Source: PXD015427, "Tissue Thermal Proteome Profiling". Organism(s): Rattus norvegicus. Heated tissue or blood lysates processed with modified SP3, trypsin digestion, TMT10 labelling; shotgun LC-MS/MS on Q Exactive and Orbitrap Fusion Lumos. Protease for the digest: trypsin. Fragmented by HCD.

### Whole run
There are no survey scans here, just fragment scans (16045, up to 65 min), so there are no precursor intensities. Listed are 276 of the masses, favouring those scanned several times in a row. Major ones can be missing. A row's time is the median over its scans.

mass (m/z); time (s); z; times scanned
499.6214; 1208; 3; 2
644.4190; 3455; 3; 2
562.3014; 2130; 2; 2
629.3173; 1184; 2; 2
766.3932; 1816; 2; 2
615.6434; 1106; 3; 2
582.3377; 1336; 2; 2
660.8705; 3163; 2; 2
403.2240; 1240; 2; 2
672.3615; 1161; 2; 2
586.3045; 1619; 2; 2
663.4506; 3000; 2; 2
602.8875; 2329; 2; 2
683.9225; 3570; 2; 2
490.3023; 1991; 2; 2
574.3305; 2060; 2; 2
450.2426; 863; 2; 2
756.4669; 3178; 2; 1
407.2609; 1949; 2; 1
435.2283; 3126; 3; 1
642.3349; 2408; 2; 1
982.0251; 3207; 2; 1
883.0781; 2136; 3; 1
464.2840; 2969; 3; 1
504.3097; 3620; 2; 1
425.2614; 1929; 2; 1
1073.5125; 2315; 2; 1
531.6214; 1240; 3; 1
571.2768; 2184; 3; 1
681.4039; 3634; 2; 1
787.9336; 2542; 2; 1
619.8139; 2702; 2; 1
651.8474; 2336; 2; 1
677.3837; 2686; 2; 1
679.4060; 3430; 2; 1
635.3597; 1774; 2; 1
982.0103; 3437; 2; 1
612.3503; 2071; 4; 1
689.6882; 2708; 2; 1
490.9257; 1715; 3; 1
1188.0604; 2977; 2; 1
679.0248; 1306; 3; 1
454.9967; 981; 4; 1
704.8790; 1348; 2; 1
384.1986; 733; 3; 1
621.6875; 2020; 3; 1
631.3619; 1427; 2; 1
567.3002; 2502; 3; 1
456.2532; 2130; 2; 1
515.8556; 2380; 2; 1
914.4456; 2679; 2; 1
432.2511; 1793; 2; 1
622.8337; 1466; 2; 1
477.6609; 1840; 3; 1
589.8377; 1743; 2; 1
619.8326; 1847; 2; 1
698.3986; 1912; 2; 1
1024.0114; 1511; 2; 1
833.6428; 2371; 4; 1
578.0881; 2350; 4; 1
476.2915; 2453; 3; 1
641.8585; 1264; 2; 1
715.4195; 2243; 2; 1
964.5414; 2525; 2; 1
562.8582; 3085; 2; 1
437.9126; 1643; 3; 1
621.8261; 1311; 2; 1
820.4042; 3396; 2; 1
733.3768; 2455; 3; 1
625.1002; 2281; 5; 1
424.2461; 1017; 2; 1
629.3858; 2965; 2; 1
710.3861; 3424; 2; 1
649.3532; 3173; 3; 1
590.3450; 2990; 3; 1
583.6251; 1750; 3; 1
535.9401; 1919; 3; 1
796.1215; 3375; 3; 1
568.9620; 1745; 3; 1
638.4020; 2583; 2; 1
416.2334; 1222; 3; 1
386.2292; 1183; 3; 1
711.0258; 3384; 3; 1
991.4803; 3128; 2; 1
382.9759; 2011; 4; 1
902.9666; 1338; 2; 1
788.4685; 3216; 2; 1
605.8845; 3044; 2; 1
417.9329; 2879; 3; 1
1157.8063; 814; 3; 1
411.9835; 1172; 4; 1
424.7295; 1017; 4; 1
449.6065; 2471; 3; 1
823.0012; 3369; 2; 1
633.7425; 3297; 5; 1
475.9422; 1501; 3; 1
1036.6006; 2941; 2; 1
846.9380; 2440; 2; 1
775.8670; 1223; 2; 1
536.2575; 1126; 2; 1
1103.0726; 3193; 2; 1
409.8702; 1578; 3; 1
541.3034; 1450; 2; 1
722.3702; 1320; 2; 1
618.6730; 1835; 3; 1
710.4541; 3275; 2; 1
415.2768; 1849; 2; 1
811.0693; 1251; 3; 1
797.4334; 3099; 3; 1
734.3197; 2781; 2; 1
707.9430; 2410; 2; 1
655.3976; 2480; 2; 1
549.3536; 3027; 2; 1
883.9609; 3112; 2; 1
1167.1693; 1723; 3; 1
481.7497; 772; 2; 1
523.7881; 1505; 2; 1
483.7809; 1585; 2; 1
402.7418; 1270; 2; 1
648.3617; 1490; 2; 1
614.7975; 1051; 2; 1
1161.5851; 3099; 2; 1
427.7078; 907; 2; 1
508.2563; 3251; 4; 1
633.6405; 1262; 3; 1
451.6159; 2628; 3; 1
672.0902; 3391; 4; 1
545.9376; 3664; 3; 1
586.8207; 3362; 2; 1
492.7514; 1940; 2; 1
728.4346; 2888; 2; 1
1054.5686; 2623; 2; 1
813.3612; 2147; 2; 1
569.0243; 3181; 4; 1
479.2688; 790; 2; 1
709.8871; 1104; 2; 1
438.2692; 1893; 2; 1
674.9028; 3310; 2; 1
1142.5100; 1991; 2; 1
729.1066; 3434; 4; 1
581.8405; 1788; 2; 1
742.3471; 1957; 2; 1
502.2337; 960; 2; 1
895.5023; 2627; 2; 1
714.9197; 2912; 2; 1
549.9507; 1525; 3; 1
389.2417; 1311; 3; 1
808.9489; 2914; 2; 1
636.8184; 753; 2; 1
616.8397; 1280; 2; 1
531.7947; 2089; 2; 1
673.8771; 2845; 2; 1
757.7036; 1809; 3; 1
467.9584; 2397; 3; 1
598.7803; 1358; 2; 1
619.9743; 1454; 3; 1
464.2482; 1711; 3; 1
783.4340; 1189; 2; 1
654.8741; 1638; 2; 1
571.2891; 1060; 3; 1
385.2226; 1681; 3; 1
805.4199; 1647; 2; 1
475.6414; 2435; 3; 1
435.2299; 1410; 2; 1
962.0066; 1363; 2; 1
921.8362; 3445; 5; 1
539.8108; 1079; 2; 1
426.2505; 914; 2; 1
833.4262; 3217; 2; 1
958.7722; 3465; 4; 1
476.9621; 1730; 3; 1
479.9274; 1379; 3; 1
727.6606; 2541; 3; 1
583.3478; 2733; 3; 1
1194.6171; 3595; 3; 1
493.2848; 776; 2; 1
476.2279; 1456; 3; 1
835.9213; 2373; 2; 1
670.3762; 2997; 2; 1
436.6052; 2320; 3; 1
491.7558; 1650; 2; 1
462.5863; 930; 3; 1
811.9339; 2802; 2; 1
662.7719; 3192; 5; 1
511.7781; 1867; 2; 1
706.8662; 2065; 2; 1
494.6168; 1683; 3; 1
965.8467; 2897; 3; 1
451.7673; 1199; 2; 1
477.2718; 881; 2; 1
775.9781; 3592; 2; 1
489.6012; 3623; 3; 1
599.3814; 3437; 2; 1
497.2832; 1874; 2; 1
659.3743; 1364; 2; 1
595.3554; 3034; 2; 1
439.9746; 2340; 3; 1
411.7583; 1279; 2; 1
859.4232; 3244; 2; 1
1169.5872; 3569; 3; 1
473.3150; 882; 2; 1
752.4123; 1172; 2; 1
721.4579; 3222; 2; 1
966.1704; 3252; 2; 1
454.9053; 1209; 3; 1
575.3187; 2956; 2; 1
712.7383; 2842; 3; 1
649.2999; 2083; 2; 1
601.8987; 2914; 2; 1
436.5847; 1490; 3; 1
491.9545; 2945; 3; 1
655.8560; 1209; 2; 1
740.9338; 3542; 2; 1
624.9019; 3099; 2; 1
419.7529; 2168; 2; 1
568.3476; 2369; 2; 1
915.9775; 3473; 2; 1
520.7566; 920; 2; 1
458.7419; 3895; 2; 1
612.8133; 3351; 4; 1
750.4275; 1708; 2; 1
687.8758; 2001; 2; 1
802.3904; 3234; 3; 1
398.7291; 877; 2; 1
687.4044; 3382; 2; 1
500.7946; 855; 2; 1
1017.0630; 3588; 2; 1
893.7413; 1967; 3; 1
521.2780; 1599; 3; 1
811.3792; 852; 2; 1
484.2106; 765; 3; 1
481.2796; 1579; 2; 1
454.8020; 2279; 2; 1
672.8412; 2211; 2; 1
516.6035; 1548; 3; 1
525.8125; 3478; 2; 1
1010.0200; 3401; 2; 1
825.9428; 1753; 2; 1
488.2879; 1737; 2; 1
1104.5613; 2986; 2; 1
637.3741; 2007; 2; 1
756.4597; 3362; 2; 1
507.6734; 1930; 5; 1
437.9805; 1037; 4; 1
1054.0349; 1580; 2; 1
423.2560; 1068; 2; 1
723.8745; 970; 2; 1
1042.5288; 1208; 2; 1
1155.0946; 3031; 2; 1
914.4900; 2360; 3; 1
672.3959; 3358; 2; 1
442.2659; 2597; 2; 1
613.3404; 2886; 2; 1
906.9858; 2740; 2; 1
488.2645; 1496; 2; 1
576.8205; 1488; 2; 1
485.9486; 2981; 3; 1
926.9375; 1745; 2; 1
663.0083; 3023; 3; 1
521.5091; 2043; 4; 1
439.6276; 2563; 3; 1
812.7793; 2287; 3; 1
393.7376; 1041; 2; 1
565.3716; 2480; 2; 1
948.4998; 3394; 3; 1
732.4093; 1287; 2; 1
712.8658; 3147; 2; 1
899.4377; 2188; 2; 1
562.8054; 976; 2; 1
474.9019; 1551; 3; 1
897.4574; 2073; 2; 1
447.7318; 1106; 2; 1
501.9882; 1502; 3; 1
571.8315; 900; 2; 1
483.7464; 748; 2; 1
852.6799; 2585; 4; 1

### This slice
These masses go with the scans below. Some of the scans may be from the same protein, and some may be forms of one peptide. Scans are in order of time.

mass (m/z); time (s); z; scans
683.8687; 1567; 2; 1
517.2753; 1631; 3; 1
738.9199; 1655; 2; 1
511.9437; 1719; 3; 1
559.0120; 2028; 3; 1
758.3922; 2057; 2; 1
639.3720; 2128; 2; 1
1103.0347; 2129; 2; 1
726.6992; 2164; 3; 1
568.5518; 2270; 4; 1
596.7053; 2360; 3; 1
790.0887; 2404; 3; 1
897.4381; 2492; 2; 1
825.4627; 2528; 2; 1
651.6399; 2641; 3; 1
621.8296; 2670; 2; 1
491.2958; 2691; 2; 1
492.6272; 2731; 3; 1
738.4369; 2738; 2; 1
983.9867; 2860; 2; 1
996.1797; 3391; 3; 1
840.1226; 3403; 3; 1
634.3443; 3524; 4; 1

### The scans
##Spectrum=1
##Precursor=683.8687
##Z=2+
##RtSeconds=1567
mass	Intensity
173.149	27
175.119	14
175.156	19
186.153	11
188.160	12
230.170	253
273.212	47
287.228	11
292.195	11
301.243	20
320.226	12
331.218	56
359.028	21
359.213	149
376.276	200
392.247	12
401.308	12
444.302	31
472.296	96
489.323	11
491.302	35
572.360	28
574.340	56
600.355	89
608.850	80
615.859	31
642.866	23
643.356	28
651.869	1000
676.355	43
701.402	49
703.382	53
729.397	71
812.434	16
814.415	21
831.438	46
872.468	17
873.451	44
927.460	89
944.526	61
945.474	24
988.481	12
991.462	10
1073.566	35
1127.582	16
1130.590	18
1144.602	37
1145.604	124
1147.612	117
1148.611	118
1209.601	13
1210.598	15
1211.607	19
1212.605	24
Fragment annotation:
intact tag 230.170
a1 331.218
b1 359.213
y1 376.276
a2 444.302
b2 472.296
y2 491.302
a3 572.360
y3-CH4SO 574.340
b3 600.355
p-CH4SO(2+) 651.869
a4 701.402
y4-CH4SO 703.382
b4 729.397
b5-CH4SO 812.434
y5-CH4SO 831.438
b6-CH4SO 927.460
y6-CH4SO 944.526
b6 991.462
First choice: (+229.16)-ELQEM(+15.99)DK(+229.16), 0.99

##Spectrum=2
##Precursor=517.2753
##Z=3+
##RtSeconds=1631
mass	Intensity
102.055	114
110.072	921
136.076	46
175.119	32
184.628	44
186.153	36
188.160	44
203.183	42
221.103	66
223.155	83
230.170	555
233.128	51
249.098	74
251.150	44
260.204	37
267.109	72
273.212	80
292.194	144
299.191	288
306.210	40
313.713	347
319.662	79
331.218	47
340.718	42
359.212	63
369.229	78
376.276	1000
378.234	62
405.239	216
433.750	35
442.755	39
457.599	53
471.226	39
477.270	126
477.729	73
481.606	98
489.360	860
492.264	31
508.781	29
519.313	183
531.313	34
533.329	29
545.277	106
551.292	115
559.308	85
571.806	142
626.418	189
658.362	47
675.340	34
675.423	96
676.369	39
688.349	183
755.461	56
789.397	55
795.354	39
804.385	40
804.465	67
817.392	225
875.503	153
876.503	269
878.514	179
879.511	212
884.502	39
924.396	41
Fragment annotation:
Imm-E 102.055
Imm-H 110.072
Imm-Y 136.076
int. HI-CO 223.155
intact tag 230.170
int. EH-H2O 249.098
int. HI 251.150
int. EH 267.109
y3(2+) 313.713
y4-H2O(2+) 369.229
y1 376.276
y4(2+) 378.234
y5-H2O(2+) 433.750
y5(2+) 442.755
y2 489.360
y7-H2O(2+) 571.806
y3 626.418
y4 755.461
b4 795.354
y5 884.502
b5 924.396
First choice: (+229.16)-C(+57.02)P(+15.99)YEEHIK(+229.16), 0.60

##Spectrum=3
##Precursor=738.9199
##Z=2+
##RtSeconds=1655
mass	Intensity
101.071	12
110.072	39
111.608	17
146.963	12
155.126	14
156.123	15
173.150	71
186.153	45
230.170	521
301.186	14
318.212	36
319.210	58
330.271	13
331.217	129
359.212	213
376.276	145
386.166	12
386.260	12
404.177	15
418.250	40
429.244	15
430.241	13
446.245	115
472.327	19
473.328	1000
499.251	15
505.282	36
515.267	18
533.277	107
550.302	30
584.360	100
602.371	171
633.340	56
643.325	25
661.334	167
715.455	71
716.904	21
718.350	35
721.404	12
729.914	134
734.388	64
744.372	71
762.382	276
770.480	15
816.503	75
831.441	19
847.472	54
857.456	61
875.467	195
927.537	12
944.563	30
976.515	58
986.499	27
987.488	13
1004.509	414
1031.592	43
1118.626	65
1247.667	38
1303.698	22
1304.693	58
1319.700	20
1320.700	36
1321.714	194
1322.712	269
Fragment annotation:
Imm-Q 101.071
intact tag 230.170
a1 331.217
b1 359.212
y1 376.276
int. SSQT 404.177
a2 418.250
b2 446.245
y2 473.328
a3 505.282
b3-H2O 515.267
b3 533.277
y3-H2O 584.360
y3 602.371
a4 633.340
b4-H2O 643.325
b4 661.334
y4 715.455
p-H2O(2+) 729.914
a5 734.388
b5-H2O 744.372
b5 762.382
y5 816.503
a6 847.472
b6-H2O 857.456
b6 875.467
y6-NH3 927.537
y6 944.563
a7 976.515
b7-H2O 986.499
b7-NH3 987.488
b7 1004.509
y7 1031.592
y8 1118.626
First choice: (+229.16)-ESSQTIEPK(+229.16), 0.99

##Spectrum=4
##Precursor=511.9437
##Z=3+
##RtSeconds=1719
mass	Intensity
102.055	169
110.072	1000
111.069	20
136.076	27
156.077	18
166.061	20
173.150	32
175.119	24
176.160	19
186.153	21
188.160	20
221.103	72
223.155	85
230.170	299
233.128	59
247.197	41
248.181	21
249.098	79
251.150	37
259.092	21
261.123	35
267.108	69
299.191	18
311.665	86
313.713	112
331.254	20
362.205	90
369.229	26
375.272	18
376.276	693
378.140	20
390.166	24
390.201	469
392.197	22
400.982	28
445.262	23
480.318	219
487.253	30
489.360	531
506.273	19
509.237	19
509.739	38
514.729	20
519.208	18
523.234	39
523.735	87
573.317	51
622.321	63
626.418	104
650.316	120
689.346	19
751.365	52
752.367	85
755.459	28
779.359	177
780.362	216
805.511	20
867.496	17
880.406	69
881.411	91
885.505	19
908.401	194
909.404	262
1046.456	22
Fragment annotation:
Imm-E 102.055
Imm-H 110.072
Imm-Y 136.076
int. HI-CO 223.155
intact tag 230.170
int. PY-CO 233.128
int. EH-H2O 249.098
int. HI 251.150
int. EE 259.092
int. PY 261.123
int. EH 267.108
y3(2+) 313.713
a1 362.205
y4-H2O(2+) 369.229
y1 376.276
int. PYE 390.166
b1 390.201
b2 487.253
y2 489.360
int. EEHI 509.237
int. PYEE 519.208
b6(2+) 523.234
a3 622.321
y3 626.418
b3 650.316
a4 751.365
y4 755.459
b4 779.359
a5 880.406
b5 908.401
First choice: (+229.16)-C(+57.02)PYEEHIK(+229.16), 0.99

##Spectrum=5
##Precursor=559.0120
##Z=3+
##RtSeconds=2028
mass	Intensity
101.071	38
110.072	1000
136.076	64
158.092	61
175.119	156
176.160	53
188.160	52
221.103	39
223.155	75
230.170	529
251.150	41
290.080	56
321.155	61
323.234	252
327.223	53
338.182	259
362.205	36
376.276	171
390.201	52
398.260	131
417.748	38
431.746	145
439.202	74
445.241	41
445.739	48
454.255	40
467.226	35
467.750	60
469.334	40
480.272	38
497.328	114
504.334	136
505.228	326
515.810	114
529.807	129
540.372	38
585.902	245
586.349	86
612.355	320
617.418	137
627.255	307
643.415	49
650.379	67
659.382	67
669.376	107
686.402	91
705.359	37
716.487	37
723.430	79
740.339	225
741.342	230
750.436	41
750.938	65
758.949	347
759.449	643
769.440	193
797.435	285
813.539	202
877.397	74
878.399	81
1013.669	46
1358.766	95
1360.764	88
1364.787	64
Fragment annotation:
Imm-Q 101.071
intact tag 230.170
a1 362.205
y1 376.276
b1 390.201
b3(2+) 431.746
b4(2+) 480.272
y2 504.334
b2 505.228
b5(2+) 529.807
y6(2+) 585.902
b6(2+) 586.349
y3 617.418
y7(2+) 643.415
b7(2+) 650.379
y4 716.487
y5 813.539
First choice: (+229.16)-C(+57.02)DK(+229.16)PVLQK(+229.16), 0.99

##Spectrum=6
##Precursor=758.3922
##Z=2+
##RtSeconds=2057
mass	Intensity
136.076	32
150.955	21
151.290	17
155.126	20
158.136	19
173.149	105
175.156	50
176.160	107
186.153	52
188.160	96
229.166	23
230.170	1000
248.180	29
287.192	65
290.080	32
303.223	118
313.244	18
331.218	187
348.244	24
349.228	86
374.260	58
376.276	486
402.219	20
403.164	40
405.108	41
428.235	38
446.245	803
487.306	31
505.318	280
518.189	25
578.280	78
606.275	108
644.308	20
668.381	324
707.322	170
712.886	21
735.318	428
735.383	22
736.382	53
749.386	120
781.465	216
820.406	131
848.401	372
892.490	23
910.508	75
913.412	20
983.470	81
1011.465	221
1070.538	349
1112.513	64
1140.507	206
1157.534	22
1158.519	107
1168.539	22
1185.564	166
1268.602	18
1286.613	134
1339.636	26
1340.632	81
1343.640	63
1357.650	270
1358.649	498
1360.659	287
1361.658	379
Fragment annotation:
Imm-Y 136.076
intact tag 230.170
int. C(+57.02)E 290.080
a1 303.223
b1 331.218
y1 376.276
int. C(+57.02)EL 403.164
int. N(+0.98)C(+57.02)E 405.108
b2-H2O 428.235
b2 446.245
y2-H2O 487.306
y2 505.318
int. N(+0.98)C(+57.02)EL 518.189
a3 578.280
b3 606.275
y3 668.381
a4 707.322
b4 735.318
p-H2O(2+) 749.386
y4 781.465
a5 820.406
b5 848.401
y5-H2O 892.490
y5 910.508
a6 983.470
b6 1011.465
y6 1070.538
a7 1112.513
b7 1140.507
y7-NH3 1168.539
y7 1185.564
First choice: (+229.16)-TN(+0.98)C(+57.02)ELYEK(+229.16), 0.99

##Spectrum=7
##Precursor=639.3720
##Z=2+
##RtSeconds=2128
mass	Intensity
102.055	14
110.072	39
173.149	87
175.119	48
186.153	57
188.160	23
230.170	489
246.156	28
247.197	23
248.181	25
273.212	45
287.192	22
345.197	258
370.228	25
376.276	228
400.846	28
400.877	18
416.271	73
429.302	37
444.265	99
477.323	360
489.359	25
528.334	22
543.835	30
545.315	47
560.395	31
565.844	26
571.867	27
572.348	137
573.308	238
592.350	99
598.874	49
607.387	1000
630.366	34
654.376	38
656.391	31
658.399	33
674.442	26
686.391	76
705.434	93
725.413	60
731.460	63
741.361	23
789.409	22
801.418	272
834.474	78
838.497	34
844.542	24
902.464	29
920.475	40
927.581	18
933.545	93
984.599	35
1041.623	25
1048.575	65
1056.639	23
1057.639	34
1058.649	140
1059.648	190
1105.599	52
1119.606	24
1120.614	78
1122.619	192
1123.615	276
Fragment annotation:
Imm-E 102.055
intact tag 230.170
b1 345.197
y1 376.276
a2 416.271
b2 444.265
y2 477.323
a3 545.315
b3 573.308
y3 592.350
p-H2O(2+) 630.366
a4 658.399
b4 686.391
y4 705.434
b5 801.418
y5 834.474
b6 902.464
y6 933.545
First choice: (+229.16)-DVEIDTK(+229.16), 0.99

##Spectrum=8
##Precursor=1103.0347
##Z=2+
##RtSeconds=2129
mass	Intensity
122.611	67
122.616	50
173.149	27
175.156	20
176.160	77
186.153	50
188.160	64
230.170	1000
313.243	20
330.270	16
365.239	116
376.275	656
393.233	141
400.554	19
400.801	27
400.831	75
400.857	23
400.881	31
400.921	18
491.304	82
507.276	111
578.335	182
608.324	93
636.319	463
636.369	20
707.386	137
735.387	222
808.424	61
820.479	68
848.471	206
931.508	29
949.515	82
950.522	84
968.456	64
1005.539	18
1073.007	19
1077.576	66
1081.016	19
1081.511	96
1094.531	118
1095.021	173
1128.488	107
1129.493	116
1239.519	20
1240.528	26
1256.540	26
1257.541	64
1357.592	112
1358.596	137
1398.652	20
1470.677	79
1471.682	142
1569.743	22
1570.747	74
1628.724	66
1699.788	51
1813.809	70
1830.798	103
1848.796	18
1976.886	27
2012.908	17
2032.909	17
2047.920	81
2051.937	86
Fragment annotation:
intact tag 230.170
a1 365.239
y1 376.275
b1 393.233
y2 491.304
b2 507.276
y3 578.335
a3 608.324
b3 636.319
b4 735.387
y5 808.424
a5 820.479
b5 848.471
b6-H2O 931.508
b6 949.515
b6 13C 950.522
y6 968.456
b7 1077.576
y7 1128.488
y7 13C 1129.493
y8-NH3 1239.519
y8-NH3 13C 1240.528
y8 1256.540
y9 1357.592
y9 13C 1358.596
y10 1470.677
y10 13C 1471.682
y11 1569.743
First choice: (+229.16)-YNEVLTQC(+57.02)C(+57.02)TESDK(+229.16), 0.99

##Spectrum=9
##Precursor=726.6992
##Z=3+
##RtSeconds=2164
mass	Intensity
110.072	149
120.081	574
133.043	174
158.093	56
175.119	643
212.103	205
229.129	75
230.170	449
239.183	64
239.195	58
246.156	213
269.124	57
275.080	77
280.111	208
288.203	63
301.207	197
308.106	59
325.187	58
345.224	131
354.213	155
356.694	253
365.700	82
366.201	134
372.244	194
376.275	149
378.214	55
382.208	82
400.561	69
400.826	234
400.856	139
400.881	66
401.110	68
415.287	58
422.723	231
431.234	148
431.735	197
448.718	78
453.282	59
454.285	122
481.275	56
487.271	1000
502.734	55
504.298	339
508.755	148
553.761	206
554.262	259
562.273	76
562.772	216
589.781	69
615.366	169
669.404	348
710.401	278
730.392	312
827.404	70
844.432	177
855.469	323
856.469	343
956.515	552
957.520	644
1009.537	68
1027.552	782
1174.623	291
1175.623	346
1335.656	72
Fragment annotation:
Imm-F 120.081
Imm-C(cam) 133.043
y1-NH3 158.093
y1 175.119
int. PN 212.103
y2-NH3 229.129
intact tag 230.170
y2 246.156
int. GPN 269.124
int. NC(+57.02) 275.080
int. C(+57.02)F-CO 280.111
int. C(+57.02)F 308.106
int. PNL 325.187
y3 345.224
b5-H2O(2+) 356.694
b5(2+) 365.700
int. GPNL 382.208
b6(2+) 422.723
b7(2+) 502.734
b4 615.366
y6 669.404
b5 730.392
b6-NH3 827.404
b6 844.432
y8 855.469
y8 13C 856.469
y9 956.515
y9 13C 957.520
y10-H2O 1009.537
y10 1027.552
y11 1174.623
y11 13C 1175.623
First choice: AADK(+229.16)DNC(+57.02)FATEGPNLVAR, 0.99

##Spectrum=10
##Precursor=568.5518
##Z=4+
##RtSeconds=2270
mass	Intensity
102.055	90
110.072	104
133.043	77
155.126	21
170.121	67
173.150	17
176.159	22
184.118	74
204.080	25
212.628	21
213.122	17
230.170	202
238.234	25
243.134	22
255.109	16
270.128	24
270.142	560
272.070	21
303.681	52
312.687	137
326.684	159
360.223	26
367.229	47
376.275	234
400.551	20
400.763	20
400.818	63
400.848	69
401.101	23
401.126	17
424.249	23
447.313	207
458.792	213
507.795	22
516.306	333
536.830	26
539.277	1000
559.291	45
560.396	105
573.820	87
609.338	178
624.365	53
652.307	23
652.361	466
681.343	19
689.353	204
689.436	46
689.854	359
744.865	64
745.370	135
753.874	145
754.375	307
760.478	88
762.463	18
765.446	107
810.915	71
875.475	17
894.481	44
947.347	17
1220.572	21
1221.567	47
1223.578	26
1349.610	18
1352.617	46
Fragment annotation:
Imm-E 102.055
Imm-H 110.072
Imm-C(cam) 133.043
b1(2+) 184.118
b2(2+) 212.628
intact tag 230.170
int. LE 243.134
b3(2+) 270.142
b4(2+) 326.684
b1 367.229
y1 376.275
b2 424.249
y2 447.313
y6(2+) 458.792
y7-NH3(2+) 507.795
y7(2+) 516.306
b3 539.277
y3 560.396
y8(2+) 573.820
y9(2+) 609.338
a4 624.365
b4 652.361
y10(2+) 689.353
y4 689.436
y11-H2O(2+) 744.865
y11(2+) 753.874
y5 760.478
b5 765.446
b6 894.481
First choice: (+229.16)-HGDLLEC(+57.02)ADDRAELAK(+229.16), 0.99

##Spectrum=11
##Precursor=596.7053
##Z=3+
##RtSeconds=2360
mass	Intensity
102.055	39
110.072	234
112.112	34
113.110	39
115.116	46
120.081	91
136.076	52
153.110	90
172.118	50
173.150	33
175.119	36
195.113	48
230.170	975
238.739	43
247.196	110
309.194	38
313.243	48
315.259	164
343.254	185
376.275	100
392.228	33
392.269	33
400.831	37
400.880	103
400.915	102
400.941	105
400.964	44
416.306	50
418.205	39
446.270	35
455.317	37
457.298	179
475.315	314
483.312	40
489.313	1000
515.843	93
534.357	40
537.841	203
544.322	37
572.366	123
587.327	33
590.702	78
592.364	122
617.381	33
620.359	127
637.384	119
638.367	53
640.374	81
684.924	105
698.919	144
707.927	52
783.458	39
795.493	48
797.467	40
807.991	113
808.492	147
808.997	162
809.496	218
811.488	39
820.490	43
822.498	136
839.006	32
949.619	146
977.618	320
Fragment annotation:
Imm-Y 136.076
intact tag 230.170
y3(2+) 309.194
a1 315.259
b1 343.254
y1 376.275
b2 457.298
b4(2+) 489.313
b5(2+) 537.841
p-H2O(3+) 590.702
a3 592.364
y3 617.381
b3 620.359
y5 811.488
a4 949.619
b4 977.618
First choice: (+229.16)-LNYK(+229.16)PPP(+15.99)QK(+229.16), 0.70

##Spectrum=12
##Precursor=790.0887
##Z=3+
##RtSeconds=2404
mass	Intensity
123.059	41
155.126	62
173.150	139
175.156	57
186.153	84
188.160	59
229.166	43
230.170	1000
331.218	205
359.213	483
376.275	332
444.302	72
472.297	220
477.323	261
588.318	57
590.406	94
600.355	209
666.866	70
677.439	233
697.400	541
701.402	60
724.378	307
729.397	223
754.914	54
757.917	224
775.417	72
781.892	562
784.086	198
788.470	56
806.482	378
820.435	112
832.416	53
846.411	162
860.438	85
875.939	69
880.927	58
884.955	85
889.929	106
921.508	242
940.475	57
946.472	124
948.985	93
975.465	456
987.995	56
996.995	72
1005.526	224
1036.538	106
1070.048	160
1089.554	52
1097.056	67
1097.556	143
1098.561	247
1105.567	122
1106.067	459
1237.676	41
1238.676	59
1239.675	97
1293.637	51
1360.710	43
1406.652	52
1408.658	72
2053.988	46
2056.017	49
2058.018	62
Relative to scan 1, the neutral mass is about 1001.52 Da heavier. The peaks in common include scan 1's b1, b2, b3, b4 and y1.
Fragment annotation:
intact tag 230.170
a1 331.218
b1 359.213
y1 376.275
a2 444.302
b2 472.297
y2 477.323
int. DK(+229.16)D 588.318
y3 590.406
b3 600.355
b7(2+) 666.866
y4 677.439
y8(2+) 697.400
a4 701.402
b8(2+) 724.378
b4 729.397
y9(2+) 754.914
b9(2+) 781.892
p-H2O(3+) 784.086
y5-H2O 788.470
y5 806.482
y10(2+) 820.435
b10(2+) 846.411
b5 860.438
b11-H2O(2+) 880.927
y11(2+) 884.955
b11(2+) 889.929
y6 921.508
y12-NH3(2+) 940.475
b12(2+) 946.472
y12(2+) 948.985
b6 975.465
b13-H2O(2+) 987.995
b13(2+) 996.995
y13(2+) 1005.526
y7 1036.538
First choice: (+229.16)-ELQEMDK(+229.16)DDESLTK(+229.16), 0.99

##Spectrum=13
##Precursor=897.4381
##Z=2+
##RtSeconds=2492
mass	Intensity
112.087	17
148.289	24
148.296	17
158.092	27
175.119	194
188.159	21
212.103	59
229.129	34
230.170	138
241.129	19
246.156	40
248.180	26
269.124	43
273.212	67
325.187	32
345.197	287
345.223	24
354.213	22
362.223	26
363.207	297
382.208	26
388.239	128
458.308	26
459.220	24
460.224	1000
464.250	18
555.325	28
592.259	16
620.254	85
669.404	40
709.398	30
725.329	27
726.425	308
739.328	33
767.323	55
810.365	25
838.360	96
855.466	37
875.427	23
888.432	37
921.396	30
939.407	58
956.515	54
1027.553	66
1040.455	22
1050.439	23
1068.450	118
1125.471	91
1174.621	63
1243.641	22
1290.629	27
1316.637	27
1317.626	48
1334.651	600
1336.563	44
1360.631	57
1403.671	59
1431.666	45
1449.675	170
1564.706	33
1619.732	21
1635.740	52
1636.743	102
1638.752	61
Relative to scan 9, the neutral mass is about 384.21 Da lighter. Shared peaks include that scan's y1, y2, y3, y6, y8, y9, y10 and y11. Moved by the same mass: that scan's b6 to 460.224 (b2 here).
Fragment annotation:
Imm-R-NH3 112.087
y1-NH3 158.092
y1 175.119
int. PN 212.103
y2-NH3 229.129
intact tag 230.170
y2 246.156
int. GPN 269.124
int. PNL 325.187
b1 345.197
y3 345.223
int. GPNL 382.208
y4 458.308
b2 460.224
y5-NH3 555.325
a3 592.259
b3 620.254
y6 669.404
y7-NH3 709.398
y7 726.425
a4 739.328
b4 767.323
a5 810.365
b5 838.360
y8 855.466
p-H2O(2+) 888.432
b6-H2O 921.396
b6 939.407
y9 956.515
y10 1027.553
a7 1040.455
b7-H2O 1050.439
b7 1068.450
b8 1125.471
y11 1174.621
y12-H2O 1316.637
y12-NH3 1317.626
y12 1334.651
b10 1336.563
First choice: (+229.16)-DN(+0.98)C(+57.02)FATEGPNLVAR, 0.99

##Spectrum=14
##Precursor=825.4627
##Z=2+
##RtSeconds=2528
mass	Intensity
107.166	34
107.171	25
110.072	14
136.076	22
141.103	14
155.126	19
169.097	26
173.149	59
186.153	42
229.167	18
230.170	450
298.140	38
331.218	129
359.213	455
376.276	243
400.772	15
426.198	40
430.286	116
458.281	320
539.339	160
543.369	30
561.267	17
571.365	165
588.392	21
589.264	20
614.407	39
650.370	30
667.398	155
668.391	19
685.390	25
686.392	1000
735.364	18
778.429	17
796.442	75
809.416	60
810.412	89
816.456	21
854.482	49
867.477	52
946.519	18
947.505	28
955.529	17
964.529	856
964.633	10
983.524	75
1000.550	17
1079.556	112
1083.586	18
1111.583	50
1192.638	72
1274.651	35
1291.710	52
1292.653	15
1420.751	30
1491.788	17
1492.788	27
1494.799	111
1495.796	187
Fragment annotation:
Imm-Y 136.076
int. PA-CO 141.103
int. PA 169.097
intact tag 230.170
int. PAE 298.140
a1 331.218
b1 359.213
y1 376.276
int. PAEQ 426.198
a2 430.286
b2 458.281
y2 539.339
a3 543.369
b3 571.365
int. PAEQY 589.264
y3-NH3 650.370
y3 667.398
b4 686.392
y4-H2O 778.429
y4 796.442
p-H2O(2+) 816.456
b6 854.482
y5 867.477
y6-H2O 946.519
y6-NH3 947.505
a7 955.529
y6 964.529
b7 983.524
y7 1079.556
a8 1083.586
b8 1111.583
y8 1192.638
b9 1274.651
y9 1291.710
First choice: (+229.16)-EVLDPAEQYK(+229.16), 0.99

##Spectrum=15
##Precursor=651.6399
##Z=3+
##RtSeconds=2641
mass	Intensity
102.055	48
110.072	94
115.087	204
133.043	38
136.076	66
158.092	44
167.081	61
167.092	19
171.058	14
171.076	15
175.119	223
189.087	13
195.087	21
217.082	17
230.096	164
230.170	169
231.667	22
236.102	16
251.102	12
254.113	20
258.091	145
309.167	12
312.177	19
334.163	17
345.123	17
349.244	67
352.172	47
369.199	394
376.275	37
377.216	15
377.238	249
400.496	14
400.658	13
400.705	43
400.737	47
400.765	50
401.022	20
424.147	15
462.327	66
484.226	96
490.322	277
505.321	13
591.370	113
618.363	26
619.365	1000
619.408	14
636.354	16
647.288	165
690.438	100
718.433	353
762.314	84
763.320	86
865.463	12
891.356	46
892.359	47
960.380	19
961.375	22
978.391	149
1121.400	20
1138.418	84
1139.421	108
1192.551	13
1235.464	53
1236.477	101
Fragment annotation:
Imm-E 102.055
Imm-H 110.072
Imm-C(cam) 133.043
Imm-Y 136.076
y1-NH3 158.092
int. GH-CO 167.092
y1 175.119
int. SE-CO 189.087
int. GH 195.087
int. SE 217.082
int. PC(+57.02)-CO 230.096
intact tag 230.170
int. PC(+57.02) 258.091
y2 312.177
int. PC(+57.02)S 345.123
a1 349.244
y3-NH3 352.172
y3 369.199
b1 377.238
a2 462.327
y4 484.226
b2 490.322
a3 591.370
b3 619.365
y5 647.288
a4 690.438
b4 718.433
y6 762.314
y7 891.356
y7 13C 892.359
y8-H2O 960.380
y8-H2O 13C 961.375
y8 978.391
y9-NH3 1121.400
y9 1138.418
y9 13C 1139.421
y10 1235.464
First choice: (+229.16)-FIEVPC(+57.02)SEDYDGHR, 0.99

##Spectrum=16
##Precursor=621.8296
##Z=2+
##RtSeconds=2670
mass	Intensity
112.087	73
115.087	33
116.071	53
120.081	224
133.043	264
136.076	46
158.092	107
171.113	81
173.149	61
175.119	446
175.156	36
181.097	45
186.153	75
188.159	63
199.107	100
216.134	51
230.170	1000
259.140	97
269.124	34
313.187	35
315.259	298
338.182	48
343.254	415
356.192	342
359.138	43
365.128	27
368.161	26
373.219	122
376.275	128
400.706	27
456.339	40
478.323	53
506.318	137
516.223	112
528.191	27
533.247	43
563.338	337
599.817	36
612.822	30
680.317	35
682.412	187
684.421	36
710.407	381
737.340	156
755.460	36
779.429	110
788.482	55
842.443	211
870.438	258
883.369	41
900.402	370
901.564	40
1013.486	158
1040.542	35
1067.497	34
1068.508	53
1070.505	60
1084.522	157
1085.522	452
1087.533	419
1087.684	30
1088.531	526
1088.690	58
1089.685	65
Fragment annotation:
Imm-R-NH3 112.087
Imm-F 120.081
Imm-C(cam) 133.043
Imm-Y 136.076
y1-NH3 158.092
int. PT-CO 171.113
y1 175.119
int. PT-H2O 181.097
int. PT 199.107
intact tag 230.170
y2-NH3 259.140
a1 315.259
b1 343.254
y3-NH3 356.192
int. C(+57.02)PT 359.138
int. GFC(+57.02) 365.128
int. YGF 368.161
y3 373.219
a2 478.323
b2 506.318
y4-NH3 516.223
int. YGFC(+57.02) 528.191
y4 533.247
b3 563.338
p-H2O(2+) 612.822
y5 680.317
a4 682.412
b4 710.407
y6 737.340
a5 842.443
b5 870.438
y7-NH3 883.369
y7 900.402
First choice: (+229.16)-LYGFC(+57.02)PTR, 0.99
Likely also present: (+229.16)-LINNAIK(+229.16) [z=2] - y1 376.275, b2 456.339, b4 684.421, b5 755.460, y5 788.482, y6 901.564

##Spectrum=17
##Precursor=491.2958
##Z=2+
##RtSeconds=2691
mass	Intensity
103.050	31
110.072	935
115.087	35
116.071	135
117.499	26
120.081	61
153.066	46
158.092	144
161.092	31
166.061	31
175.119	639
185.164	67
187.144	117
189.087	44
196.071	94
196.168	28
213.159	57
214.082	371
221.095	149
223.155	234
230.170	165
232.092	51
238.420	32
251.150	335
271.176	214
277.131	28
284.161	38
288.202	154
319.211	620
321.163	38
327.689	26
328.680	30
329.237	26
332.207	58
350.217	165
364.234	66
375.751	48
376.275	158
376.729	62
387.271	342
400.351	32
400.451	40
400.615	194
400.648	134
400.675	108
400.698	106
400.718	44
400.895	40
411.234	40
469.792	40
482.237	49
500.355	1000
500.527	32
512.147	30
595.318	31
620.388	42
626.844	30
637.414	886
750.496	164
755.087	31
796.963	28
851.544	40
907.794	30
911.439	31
Fragment annotation: none made
First choice: none found

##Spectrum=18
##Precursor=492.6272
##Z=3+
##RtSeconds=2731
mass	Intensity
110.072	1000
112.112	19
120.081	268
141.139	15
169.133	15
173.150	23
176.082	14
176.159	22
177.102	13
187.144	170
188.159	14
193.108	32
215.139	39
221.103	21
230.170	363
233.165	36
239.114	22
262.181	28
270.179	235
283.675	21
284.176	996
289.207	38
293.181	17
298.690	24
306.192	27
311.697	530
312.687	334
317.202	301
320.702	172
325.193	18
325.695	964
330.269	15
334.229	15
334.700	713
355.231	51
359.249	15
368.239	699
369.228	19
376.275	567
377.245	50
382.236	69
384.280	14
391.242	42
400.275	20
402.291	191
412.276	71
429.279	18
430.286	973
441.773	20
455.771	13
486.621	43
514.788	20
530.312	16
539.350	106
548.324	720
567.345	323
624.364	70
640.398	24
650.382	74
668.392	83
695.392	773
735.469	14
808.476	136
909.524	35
Fragment annotation:
Imm-H 110.072
Imm-F 120.081
int. TL-CO 187.144
int. TL 215.139
int. HT-H2O 221.103
intact tag 230.170
int. HT 239.114
b3(2+) 284.176
a1 289.207
b1 317.202
b4-H2O(2+) 325.695
b4(2+) 334.700
y1-NH3 359.249
y1 376.275
b5-H2O(2+) 382.236
b5(2+) 391.242
a2 402.291
b2-H2O 412.276
b2 430.286
b6-H2O(2+) 455.771
p-H2O(3+) 486.621
y7-H2O(2+) 514.788
y3-H2O 530.312
a3 539.350
y3 548.324
b3 567.345
a4 640.398
b4-H2O 650.382
b4 668.392
y4 695.392
y5 808.476
y6 909.524
First choice: (+229.16)-SIHTLFGDK(+229.16), 0.70 / (+229.16)-SLHTLFGDK(+229.16), 0.25
These differ only by I and L, which have the same mass.

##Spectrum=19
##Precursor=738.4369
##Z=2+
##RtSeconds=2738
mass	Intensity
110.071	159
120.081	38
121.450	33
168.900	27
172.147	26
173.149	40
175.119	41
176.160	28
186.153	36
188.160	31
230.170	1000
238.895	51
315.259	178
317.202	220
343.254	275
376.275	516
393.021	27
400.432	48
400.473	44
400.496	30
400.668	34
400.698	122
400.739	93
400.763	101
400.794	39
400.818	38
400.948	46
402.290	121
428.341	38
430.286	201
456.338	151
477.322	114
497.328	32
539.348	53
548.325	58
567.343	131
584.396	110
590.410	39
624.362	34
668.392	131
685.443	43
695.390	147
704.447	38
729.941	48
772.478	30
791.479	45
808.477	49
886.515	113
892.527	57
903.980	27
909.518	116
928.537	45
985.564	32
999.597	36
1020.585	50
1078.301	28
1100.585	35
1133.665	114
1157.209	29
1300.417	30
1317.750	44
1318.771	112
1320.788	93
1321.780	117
Fragment annotation:
Imm-H 110.071
Imm-F 120.081
intact tag 230.170
b1 317.202
y1 376.275
a2 402.290
b2 430.286
a3 539.348
y3 548.325
b3 567.343
b4 668.392
y4 695.390
y5 808.477
y6 909.518
b6 928.537
b7 985.564
b8 1100.585
First choice: (+229.16)-SIHTLFGDK(+229.16), 0.70 / (+229.16)-SLHTLFGDK(+229.16), 0.25
These differ only by I and L, which have the same mass.

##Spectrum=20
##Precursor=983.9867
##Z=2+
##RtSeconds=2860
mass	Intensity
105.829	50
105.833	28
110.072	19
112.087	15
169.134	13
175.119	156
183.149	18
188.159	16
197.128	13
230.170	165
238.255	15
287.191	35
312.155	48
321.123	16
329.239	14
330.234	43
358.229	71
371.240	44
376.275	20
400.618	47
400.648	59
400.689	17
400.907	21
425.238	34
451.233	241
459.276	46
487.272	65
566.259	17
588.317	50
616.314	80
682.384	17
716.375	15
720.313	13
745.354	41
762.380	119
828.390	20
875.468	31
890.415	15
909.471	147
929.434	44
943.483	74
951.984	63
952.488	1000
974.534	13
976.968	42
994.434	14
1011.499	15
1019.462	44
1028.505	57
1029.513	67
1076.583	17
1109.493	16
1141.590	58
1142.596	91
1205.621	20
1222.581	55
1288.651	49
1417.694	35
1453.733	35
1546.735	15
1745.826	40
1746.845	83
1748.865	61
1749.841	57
Fragment annotation:
Imm-R-NH3 112.087
y1 175.119
intact tag 230.170
b1 287.191
int. PVD 312.155
y2-NH3 321.123
a2 330.234
b2 358.229
int. IPVD 425.238
y3 451.233
a3 459.276
b3 487.272
y4 566.259
a4 588.317
b4 616.314
y6 762.380
b6-CH4SO 828.390
y7 875.468
p-CH4SO(2+) 951.984
y8 974.534
b8-CH4SO 1028.505
b8-CH4SO 13C 1029.513
b9-CH4SO 1141.590
First choice: (+229.16)-GAEEM(+15.99)ETVIPVDIM(+31.99)R, 0.90

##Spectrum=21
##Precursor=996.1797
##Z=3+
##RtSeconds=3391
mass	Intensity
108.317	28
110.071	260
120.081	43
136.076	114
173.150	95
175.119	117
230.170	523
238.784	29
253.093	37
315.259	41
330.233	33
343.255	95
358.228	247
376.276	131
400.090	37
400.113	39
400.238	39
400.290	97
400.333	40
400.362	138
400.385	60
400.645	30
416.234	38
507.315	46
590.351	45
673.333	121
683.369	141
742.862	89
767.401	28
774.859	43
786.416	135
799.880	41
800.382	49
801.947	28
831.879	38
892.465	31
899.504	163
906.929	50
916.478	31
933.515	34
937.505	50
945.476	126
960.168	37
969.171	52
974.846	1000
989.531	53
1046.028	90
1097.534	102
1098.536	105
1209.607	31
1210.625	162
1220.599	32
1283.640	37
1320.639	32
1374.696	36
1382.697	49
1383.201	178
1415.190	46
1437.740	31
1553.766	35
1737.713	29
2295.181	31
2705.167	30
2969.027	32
Fragment annotation: none made
First choice: not identified

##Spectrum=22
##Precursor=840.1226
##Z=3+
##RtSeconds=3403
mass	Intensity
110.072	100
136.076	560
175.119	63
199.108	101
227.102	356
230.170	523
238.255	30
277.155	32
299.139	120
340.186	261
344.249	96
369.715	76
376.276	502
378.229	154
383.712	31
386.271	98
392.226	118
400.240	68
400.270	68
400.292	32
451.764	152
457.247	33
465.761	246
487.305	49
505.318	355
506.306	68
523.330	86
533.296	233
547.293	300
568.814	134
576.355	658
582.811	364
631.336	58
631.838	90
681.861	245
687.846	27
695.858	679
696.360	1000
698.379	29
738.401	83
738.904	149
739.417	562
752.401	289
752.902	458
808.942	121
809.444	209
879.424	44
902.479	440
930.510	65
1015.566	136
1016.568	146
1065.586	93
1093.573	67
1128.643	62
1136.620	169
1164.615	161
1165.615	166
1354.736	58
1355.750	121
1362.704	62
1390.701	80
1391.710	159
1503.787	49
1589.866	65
Fragment annotation:
Imm-H 110.072
Imm-Y 136.076
int. PE-CO 199.108
int. PE 227.102
intact tag 230.170
int. LY 277.155
int. PEL 340.186
y1 376.276
b4-NH3(2+) 383.712
b1 386.271
b4(2+) 392.226
b5-NH3(2+) 457.247
b5(2+) 465.761
y2-H2O 487.305
y2 505.318
b2-NH3 506.306
b2 523.330
b6(2+) 547.293
y3 576.355
b7(2+) 582.811
b8(2+) 631.336
b9(2+) 695.858
b9(2+) 13C 696.360
y4 739.417
b10(2+) 752.401
b10(2+) 13C 752.902
b11(2+) 808.942
b11(2+) 13C 809.444
y5 902.479
b5 930.510
y6 1015.566
y6 13C 1016.568
a6 1065.586
b6 1093.573
y7 1128.643
a7 1136.620
b7 1164.615
b7 13C 1165.615
y9 1354.736
b9 1390.701
b10 1503.787
First choice: (+229.16)-RHPYFYAPELLYYAEK(+229.16), 0.99

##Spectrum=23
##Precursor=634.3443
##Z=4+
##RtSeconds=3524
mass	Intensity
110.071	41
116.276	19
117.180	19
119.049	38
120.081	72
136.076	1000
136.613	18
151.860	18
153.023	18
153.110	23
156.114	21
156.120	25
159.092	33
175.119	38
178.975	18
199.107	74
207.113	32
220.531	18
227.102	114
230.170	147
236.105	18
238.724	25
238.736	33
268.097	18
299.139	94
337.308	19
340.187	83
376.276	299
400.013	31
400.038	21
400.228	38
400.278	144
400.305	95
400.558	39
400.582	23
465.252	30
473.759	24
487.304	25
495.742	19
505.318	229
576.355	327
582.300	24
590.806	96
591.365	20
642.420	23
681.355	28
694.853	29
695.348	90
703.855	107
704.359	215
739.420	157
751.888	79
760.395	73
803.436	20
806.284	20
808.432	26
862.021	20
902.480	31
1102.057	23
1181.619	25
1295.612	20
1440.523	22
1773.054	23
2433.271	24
Fragment annotation:
Imm-H 110.071
Imm-F 120.081
Imm-Y 136.076
int. PE-CO 199.107
int. PE 227.102
intact tag 230.170
int. PEL 340.187
y1 376.276
b4(2+) 400.228
b5(2+) 473.759
y2-H2O 487.304
y2 505.318
y3 576.355
b7-NH3(2+) 582.300
b7(2+) 590.806
b9-H2O(2+) 694.853
b9-NH3(2+) 695.348
b9(2+) 703.855
y4 739.420
b10-NH3(2+) 751.888
b10(2+) 760.395
b11-NH3(2+) 808.432
y5 902.480
First choice: (+229.16)-RHP(+15.99)YFYAPELLYYAEK(+229.16), 0.40 / (+229.16)-RH(+15.99)PYFYAPELLYYAEK(+229.16), 0.35
The site of the modification is ambiguous.

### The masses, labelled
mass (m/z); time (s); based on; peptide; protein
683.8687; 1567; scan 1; (+229.16)-ELQEM(+15.99)DK(+229.16); Arhgdib
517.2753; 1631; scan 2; (+229.16)-C(+57.02)P(+15.99)YEEHIK(+229.16) (uncertain); Alb, if the peptide is right
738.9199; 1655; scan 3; (+229.16)-ESSQTIEPK(+229.16); Synj1
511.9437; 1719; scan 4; (+229.16)-C(+57.02)PYEEHIK(+229.16); Alb
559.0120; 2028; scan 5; (+229.16)-C(+57.02)DK(+229.16)PVLQK(+229.16); Alb
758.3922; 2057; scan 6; (+229.16)-TN(+0.98)C(+57.02)ELYEK(+229.16); Alb
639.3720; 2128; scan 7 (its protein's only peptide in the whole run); (+229.16)-DVEIDTK(+229.16); Gtf3c1 (rests on one peptide)
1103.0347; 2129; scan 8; (+229.16)-YNEVLTQC(+57.02)C(+57.02)TESDK(+229.16); Alb
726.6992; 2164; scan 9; AADK(+229.16)DNC(+57.02)FATEGPNLVAR; Alb
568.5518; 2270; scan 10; (+229.16)-HGDLLEC(+57.02)ADDRAELAK(+229.16); Alb
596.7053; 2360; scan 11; (+229.16)-LNYK(+229.16)PPP(+15.99)QK(+229.16) (uncertain); Arhgdib, if the peptide is right
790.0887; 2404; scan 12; (+229.16)-ELQEMDK(+229.16)DDESLTK(+229.16); Arhgdib
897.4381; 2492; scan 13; (+229.16)-DN(+0.98)C(+57.02)FATEGPNLVAR; Alb
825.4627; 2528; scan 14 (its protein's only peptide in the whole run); (+229.16)-EVLDPAEQYK(+229.16); Casp6 (rests on one peptide)
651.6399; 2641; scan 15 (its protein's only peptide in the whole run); (+229.16)-FIEVPC(+57.02)SEDYDGHR; Ogfod3 (rests on one peptide)
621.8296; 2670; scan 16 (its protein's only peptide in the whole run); (+229.16)-LYGFC(+57.02)PTR; Mmp9 (rests on one peptide)
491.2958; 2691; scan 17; unassigned; -
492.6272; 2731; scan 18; (+229.16)-SIHTLFGDK(+229.16) (I or L uncertain); Alb
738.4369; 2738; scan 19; (+229.16)-SIHTLFGDK(+229.16) (I or L uncertain); Alb
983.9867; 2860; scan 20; (+229.16)-GAEEM(+15.99)ETVIPVDIM(+31.99)R; Park7
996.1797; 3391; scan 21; unassigned; -
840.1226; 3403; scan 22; (+229.16)-RHPYFYAPELLYYAEK(+229.16); Alb
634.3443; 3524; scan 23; (+229.16)-RHP(+15.99)YFYAPELLYYAEK(+229.16) (only a guess); Alb, if the peptide is right

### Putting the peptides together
- Scans 1 and 12: 2 peptides of Rho GDP dissociation inhibitor beta (Arhgdib, A0A8I5ZXI2). These scans cover residues 76-89 of its 243 residues. Scan 11 may belong here too.
- Scans 4, 5, 6, 8, 9, 10, 13, 18, 19 and 22: 9 peptides of Albumin (Alb, P02770). These scans cover residues 58-65, 89-97, 169-198, 271-286, 303-310, 414-421 and 585-602 of its 608 residues. Scans 2 and 23 may belong here too.